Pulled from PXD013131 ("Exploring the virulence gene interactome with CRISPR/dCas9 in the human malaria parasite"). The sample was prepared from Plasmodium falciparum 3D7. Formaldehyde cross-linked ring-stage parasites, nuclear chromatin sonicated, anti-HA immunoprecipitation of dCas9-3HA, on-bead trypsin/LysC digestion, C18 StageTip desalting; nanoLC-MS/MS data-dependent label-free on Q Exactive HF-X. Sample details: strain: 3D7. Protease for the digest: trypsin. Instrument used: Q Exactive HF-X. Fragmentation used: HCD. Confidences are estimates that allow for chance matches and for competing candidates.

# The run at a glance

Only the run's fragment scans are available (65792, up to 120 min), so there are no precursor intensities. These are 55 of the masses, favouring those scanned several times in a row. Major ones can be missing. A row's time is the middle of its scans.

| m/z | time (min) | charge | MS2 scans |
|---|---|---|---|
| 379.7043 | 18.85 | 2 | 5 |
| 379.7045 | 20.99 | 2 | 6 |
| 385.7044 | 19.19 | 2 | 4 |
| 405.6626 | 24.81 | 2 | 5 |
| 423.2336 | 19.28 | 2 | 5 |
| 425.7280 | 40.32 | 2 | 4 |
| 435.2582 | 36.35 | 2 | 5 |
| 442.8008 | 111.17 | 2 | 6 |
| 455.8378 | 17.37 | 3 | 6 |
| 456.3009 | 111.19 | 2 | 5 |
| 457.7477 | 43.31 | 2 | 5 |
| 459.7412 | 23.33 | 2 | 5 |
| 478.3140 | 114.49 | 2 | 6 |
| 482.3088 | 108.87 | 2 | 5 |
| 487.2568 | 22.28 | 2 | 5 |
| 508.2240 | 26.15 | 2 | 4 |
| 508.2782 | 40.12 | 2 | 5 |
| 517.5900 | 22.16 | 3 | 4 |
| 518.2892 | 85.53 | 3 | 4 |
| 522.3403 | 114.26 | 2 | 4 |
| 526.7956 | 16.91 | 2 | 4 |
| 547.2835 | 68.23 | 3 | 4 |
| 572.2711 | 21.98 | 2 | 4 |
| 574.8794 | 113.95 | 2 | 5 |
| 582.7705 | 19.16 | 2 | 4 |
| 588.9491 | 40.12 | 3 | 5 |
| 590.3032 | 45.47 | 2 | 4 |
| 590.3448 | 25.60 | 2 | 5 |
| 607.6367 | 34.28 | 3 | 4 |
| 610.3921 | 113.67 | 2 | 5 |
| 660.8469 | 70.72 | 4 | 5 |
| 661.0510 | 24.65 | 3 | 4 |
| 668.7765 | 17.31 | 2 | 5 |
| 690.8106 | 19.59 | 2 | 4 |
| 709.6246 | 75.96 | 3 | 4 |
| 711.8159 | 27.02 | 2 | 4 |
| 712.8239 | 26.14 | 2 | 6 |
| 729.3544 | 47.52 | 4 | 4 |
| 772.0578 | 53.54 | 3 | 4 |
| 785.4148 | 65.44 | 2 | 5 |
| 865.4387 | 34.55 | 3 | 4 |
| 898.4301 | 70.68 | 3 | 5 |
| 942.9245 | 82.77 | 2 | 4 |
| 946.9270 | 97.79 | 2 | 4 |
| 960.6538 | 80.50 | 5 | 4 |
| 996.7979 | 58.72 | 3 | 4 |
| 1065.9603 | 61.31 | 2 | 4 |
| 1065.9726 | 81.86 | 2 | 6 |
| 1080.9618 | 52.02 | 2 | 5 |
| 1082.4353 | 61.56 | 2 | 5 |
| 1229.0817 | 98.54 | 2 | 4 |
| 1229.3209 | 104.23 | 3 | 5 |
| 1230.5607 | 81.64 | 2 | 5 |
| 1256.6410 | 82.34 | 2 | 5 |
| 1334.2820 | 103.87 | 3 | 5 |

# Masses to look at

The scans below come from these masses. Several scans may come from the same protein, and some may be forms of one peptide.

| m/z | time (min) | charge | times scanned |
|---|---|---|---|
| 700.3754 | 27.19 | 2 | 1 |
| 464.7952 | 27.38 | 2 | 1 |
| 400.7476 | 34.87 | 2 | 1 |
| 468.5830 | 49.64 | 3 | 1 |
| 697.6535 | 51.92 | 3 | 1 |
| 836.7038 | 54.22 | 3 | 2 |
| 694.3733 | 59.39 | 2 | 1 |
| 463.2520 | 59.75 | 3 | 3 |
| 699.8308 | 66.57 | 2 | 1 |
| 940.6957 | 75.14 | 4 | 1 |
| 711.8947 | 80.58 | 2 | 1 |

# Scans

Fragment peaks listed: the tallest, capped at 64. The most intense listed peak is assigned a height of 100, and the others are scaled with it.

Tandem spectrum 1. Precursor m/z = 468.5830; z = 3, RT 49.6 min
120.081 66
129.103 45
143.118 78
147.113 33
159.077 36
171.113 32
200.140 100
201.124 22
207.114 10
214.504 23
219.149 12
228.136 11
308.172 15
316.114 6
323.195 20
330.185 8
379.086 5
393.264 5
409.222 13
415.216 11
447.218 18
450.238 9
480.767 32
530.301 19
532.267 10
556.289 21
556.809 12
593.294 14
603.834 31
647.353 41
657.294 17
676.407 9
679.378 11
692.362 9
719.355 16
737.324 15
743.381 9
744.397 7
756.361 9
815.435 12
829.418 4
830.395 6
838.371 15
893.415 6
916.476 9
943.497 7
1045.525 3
Match: NILGIHVAEYM[Oxidation]K [0.99]
Protein: 60S ribosomal protein L5, putative (PF3D7_1424100, Q8ILL3)
Peak labels:
  200.140 a2
  129.103 y1-H2O
  147.113 y1
  447.218 y7++
  657.294 y5
  308.172 internal GIH
  593.294 y5-CH4SO
  228.136 b2
  415.216 y7-CH4SO++
  532.267 y9++
  756.361 y6
  692.362 y6-CH4SO
  893.415 y7
  829.418 y7-CH4SO
  1045.525 y9-H2O

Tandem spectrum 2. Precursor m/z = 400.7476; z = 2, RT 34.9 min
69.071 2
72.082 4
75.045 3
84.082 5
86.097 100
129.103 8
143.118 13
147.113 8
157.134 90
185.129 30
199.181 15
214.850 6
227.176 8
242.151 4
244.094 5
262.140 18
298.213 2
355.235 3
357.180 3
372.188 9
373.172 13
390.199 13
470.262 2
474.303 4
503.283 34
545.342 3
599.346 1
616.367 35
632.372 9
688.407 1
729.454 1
Match: ALILQDK [0.99]
Protein: 60S ribosomal protein L5, putative (PF3D7_1424100, Q8ILL3)
Peak labels:
  86.097 Imm-L/I
  157.134 a2
  616.367 y5
  503.283 y4
  185.129 b2
  262.140 y2
  199.181 internal LI-CO
  390.199 y3
  373.172 y3-NH3
  372.188 y3-H2O
  129.103 y1-H2O
  147.113 y1
  227.176 internal LI
  244.094 internal QD
  84.082 Imm-K-NH3
  242.151 internal LQ
  357.180 internal LQD
  355.235 internal ILQ
  470.262 internal ILQD
  298.213 b3
  599.346 y5-NH3
  729.454 y6

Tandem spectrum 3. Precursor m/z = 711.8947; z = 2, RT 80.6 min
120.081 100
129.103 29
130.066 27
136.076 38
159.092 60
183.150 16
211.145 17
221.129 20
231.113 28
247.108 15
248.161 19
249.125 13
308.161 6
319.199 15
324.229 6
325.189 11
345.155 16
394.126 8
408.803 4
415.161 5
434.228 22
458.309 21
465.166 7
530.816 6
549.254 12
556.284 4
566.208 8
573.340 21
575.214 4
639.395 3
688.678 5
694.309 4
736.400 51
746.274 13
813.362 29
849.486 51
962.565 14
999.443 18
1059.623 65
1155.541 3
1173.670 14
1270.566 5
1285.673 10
Match: FTNPLLYDVIAR as its M+1 isotope [0.99]
Protein: 2-oxoglutarate dehydrogenase E1 component (PF3D7_0820700, Q8I6S5)
Peak labels:
  120.081 Imm-F
  1059.623 y9
  849.486 y7
  736.400 y6
  136.076 Imm-Y
  231.113 b2-H2O
  573.340 y5
  458.309 y4
  221.129 a2
  211.145 internal PL
  183.150 internal PL-CO
  345.155 b3-H2O
  962.565 y8
  1173.670 y10
  249.125 b2
  325.189 internal NPL
  324.229 internal PLL
  556.284 b5-NH3

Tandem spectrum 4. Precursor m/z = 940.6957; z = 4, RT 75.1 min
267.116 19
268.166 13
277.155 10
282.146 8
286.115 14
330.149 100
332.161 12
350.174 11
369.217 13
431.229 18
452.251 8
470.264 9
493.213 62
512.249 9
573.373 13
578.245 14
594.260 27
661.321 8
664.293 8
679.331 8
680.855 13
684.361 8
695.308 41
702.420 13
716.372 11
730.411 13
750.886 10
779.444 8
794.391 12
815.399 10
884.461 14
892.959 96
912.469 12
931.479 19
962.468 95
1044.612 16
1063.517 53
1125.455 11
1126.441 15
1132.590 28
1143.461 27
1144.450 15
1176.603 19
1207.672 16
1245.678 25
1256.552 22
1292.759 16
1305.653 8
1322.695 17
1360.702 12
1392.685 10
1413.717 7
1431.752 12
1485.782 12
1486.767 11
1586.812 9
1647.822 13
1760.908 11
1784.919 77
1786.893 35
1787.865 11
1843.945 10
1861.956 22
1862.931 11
Match: YIDGNTYDSNIYSANNGIPTTYDYTQIEGQLKK [0.90]
Protein: Glideosome associated protein with multiple membrane spans 2 (PF3D7_0423500, Q8IFN1)
Peak labels:
  892.959 y15++
  1784.919 y15
  1143.461 b10
  1256.552 b11
  1322.695 y11
  1207.672 y10
  1044.612 y9
  1126.441 b10-NH3
  578.245 internal PTTYD
  884.461 y15-NH3++
  286.115 internal NNG
  702.420 y6
  268.166 internal GIP
  573.373 y5
  369.217 internal GIPT
  1485.782 y12
  1125.455 b10-H2O
  277.155 b2
  1586.812 y13
  1305.653 y11-NH3
  664.293 b6

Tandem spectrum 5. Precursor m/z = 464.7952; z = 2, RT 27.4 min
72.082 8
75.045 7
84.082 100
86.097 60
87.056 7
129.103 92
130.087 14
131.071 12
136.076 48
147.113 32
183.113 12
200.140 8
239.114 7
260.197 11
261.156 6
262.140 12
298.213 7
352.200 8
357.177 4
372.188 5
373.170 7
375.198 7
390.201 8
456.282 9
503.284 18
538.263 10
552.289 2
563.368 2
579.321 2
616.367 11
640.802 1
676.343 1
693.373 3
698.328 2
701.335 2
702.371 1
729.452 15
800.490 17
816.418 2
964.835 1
Against scan 2, the neutral mass is about 128.10 Da heavier. Recurring here: that scan's y1, y2, y3, y4, y5 and y6.
Match: KALILQDK [0.99]
Protein: 60S ribosomal protein L5, putative (PF3D7_1424100, Q8ILL3)
Peak labels:
  84.082 Imm-K-NH3
  129.103 y1-H2O
  86.097 Imm-L/I
  147.113 y1
  503.284 y4
  800.490 y7
  729.452 y6
  130.087 y1-NH3
  262.140 y2
  183.113 b2-NH3
  616.367 y5
  456.282 precursor-NH3++
  390.201 y3
  200.140 b2
  373.170 y3-NH3
  298.213 internal ALI
  372.188 y3-H2O
  357.177 internal LQD

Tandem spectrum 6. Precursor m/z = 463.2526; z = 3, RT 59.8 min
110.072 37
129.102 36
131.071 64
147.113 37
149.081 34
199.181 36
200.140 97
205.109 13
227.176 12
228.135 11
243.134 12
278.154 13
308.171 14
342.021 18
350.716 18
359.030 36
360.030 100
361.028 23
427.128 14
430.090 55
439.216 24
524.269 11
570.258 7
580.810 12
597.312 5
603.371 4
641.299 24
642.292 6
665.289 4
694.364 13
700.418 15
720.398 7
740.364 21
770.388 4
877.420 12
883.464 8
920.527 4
Compared with scan 1, this peptide measures about 15.99 Da lighter. The peaks in common include that scan's b2 and y1. Shifted by that mass, divided by the ion's charge: scan 1's y5 to 641.299, y6 to 740.364, y7 to 877.420, y7++ to 439.216, y9++ to 524.269.
Match: NILGIHVAEYMK [0.99]
Protein: 60S ribosomal protein L5, putative (PF3D7_1424100, Q8ILL3)
Peak labels:
  200.140 a2
  110.072 Imm-H
  147.113 y1
  129.102 y1-H2O
  641.299 y5
  439.216 y7++
  740.364 y6
  308.171 internal GIH
  278.154 y2
  580.810 y10++
  877.420 y7
  524.269 y9++
  228.135 b2
  570.258 y4

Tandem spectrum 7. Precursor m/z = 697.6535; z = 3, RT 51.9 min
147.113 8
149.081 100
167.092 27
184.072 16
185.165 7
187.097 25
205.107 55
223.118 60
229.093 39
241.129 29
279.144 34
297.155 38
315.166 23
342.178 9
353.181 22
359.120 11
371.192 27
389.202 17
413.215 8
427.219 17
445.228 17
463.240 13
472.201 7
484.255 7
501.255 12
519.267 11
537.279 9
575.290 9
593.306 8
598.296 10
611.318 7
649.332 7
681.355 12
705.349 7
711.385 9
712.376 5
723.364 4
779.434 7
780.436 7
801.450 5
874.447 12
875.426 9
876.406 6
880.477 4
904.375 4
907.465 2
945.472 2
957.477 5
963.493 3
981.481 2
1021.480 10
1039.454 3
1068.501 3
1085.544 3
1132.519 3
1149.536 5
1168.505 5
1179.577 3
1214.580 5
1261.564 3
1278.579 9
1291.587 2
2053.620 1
Match: NNIGADDIEQM[Oxidation]YLNAHEK [0.99]
Protein: 60S ribosomal protein L5, putative (PF3D7_1424100, Q8ILL3)
Peak labels:
  229.093 b2
  874.447 y7
  1021.480 y8
  598.296 y5
  711.385 y6
  1278.579 y10
  342.178 b3
  413.215 y3
  147.113 y1
  484.255 y4
  1214.580 y10-CH4SO
  957.477 y8-CH4SO
  1149.536 y9
  1085.544 y9-CH4SO
  1132.519 y9-NH3
  1261.564 y10-NH3

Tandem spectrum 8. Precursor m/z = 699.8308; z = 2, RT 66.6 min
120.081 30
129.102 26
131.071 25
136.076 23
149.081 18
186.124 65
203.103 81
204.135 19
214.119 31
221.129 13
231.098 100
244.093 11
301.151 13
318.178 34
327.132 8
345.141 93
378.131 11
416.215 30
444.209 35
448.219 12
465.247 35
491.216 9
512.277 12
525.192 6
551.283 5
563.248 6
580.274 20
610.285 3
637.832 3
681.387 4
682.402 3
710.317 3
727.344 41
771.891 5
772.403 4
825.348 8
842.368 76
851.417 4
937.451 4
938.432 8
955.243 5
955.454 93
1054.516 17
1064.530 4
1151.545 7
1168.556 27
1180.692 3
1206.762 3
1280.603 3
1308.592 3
Match: TENVIDFDFNGK [0.99]
Protein: Serine repeat antigen 7 (PF3D7_0207400, O96163)
Peak labels:
  231.098 b2
  955.454 y8
  345.141 b3
  203.103 a2
  842.368 y7
  186.124 y2-H2O
  727.344 y6
  444.209 b4
  465.247 y4
  318.178 y3
  214.119 internal NV
  416.215 a4
  120.081 Imm-F
  1168.556 y10
  129.102 y1-H2O
  580.274 y5
  204.135 y2
  1054.516 y9
  301.151 y3-NH3
  448.219 y4-NH3
  244.093 internal EN
  378.131 internal DFD
  491.216 internal IDFD
  938.432 y8-NH3
  327.132 b3-H2O
  825.348 y7-NH3
  1151.545 y10-NH3
  563.248 y5-NH3
  937.451 y8-H2O
  710.317 y6-NH3

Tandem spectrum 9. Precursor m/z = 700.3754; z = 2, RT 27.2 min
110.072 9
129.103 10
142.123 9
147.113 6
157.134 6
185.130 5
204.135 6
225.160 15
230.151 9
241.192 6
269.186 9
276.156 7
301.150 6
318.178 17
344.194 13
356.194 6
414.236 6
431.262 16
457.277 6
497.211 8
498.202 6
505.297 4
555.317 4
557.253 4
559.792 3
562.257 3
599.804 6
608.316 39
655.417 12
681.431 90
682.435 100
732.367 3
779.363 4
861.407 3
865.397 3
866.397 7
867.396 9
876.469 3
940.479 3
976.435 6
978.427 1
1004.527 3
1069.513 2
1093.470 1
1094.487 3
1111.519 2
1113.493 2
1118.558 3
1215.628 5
Match: no reliable match

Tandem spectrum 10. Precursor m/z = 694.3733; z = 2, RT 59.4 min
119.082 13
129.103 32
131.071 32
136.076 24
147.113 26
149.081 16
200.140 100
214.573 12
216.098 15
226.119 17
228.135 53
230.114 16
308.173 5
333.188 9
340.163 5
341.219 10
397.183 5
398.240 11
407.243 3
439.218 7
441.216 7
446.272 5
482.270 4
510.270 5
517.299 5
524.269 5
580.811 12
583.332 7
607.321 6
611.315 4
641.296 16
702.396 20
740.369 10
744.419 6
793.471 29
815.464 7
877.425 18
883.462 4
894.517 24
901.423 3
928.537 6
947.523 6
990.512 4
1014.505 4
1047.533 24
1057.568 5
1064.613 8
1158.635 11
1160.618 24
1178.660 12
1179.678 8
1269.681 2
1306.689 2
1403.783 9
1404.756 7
Same neutral mass as scan 6, at another charge and at about the same time. Shared peaks include that scan's b2, y1, y5, y6, y7, y7++, y9++ and y10++.
Match: NILGIHVAEYMK [0.99]
Protein: 60S ribosomal protein L5, putative (PF3D7_1424100, Q8ILL3)
Peak labels:
  200.140 a2
  228.135 b2
  129.103 y1-H2O
  147.113 y1
  1047.533 y9
  136.076 Imm-Y
  1160.618 y10
  877.425 y7
  641.296 y5
  580.811 y10++
  398.240 b4
  740.369 y6
  341.219 b3
  441.216 y3
  439.218 y7++
  947.523 b9
  308.173 internal GIH
  524.269 y9++
  990.512 y8
  407.243 internal GIHV

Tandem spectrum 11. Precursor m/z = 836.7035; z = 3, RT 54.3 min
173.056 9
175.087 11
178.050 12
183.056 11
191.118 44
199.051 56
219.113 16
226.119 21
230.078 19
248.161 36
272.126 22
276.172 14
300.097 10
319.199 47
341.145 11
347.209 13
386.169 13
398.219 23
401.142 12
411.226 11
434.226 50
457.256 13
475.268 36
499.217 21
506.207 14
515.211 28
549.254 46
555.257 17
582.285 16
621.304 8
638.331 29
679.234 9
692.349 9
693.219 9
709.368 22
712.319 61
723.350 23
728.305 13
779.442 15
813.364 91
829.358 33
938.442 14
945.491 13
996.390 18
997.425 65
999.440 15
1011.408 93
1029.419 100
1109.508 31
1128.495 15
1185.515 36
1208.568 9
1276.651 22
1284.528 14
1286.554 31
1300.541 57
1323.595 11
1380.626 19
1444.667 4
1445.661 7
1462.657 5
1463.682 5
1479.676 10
Match: AFKQYANDNGVDGEWTYDDATK [0.75]; alternatively none of these [0.25]
Peak labels:
  1029.419 b18-NH3++
  813.364 y7
  712.319 y6
  1300.541 y11
  434.226 y4
  319.199 y3
  549.254 y5
  191.118 a2
  475.268 b4
  248.161 y2
  1185.515 y10
  1109.508 b10
  638.331 b5
  272.126 internal GVD
  709.368 b6
  230.078 internal ND
  1380.626 b13
  555.257 b10++
  219.113 b2
  1128.495 y9
  999.440 y8
  938.442 b8
  276.172 internal FK
  347.209 b3
  457.256 b4-H2O
  386.169 internal DNGV
  401.142 internal NDNG
  1323.595 b12
  1208.568 b11
  173.056 internal DG
  692.349 b6-NH3
  621.304 b5-NH3

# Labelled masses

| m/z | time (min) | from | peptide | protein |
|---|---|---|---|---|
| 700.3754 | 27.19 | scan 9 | no label | - |
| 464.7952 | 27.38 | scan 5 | KALILQDK | 60S ribosomal protein L5, putative (Q8ILL3) |
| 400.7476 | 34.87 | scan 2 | ALILQDK | 60S ribosomal protein L5, putative (Q8ILL3) |
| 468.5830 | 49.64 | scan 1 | NILGIHVAEYM[Oxidation]K | 60S ribosomal protein L5, putative (Q8ILL3) |
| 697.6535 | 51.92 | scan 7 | NNIGADDIEQM[Oxidation]YLNAHEK | 60S ribosomal protein L5, putative (Q8ILL3) |
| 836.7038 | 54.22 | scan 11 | AFKQYANDNGVDGEWTYDDATK (uncertain) | - |
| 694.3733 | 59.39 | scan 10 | NILGIHVAEYMK | 60S ribosomal protein L5, putative (Q8ILL3) |
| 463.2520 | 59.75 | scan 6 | NILGIHVAEYMK | 60S ribosomal protein L5, putative (Q8ILL3) |
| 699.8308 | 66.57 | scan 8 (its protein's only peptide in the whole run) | TENVIDFDFNGK | Serine repeat antigen 7 (O96163) (rests on one peptide) |
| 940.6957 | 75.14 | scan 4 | YIDGNTYDSNIYSANNGIPTTYDYTQIEGQLKK | Glideosome associated protein with multiple membrane spans 2 (Q8IFN1) |
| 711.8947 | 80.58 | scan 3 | FTNPLLYDVIAR as its M+1 isotope | 2-oxoglutarate dehydrogenase E1 component (Q8I6S5) |

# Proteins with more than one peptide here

- Scans 1, 2, 5, 6, 7 and 10: 4 peptides of 60S ribosomal protein L5, putative (PF3D7_1424100, Q8ILL3). These scans cover residues 34-41, 197-208 and 228-245 of its 294 residues.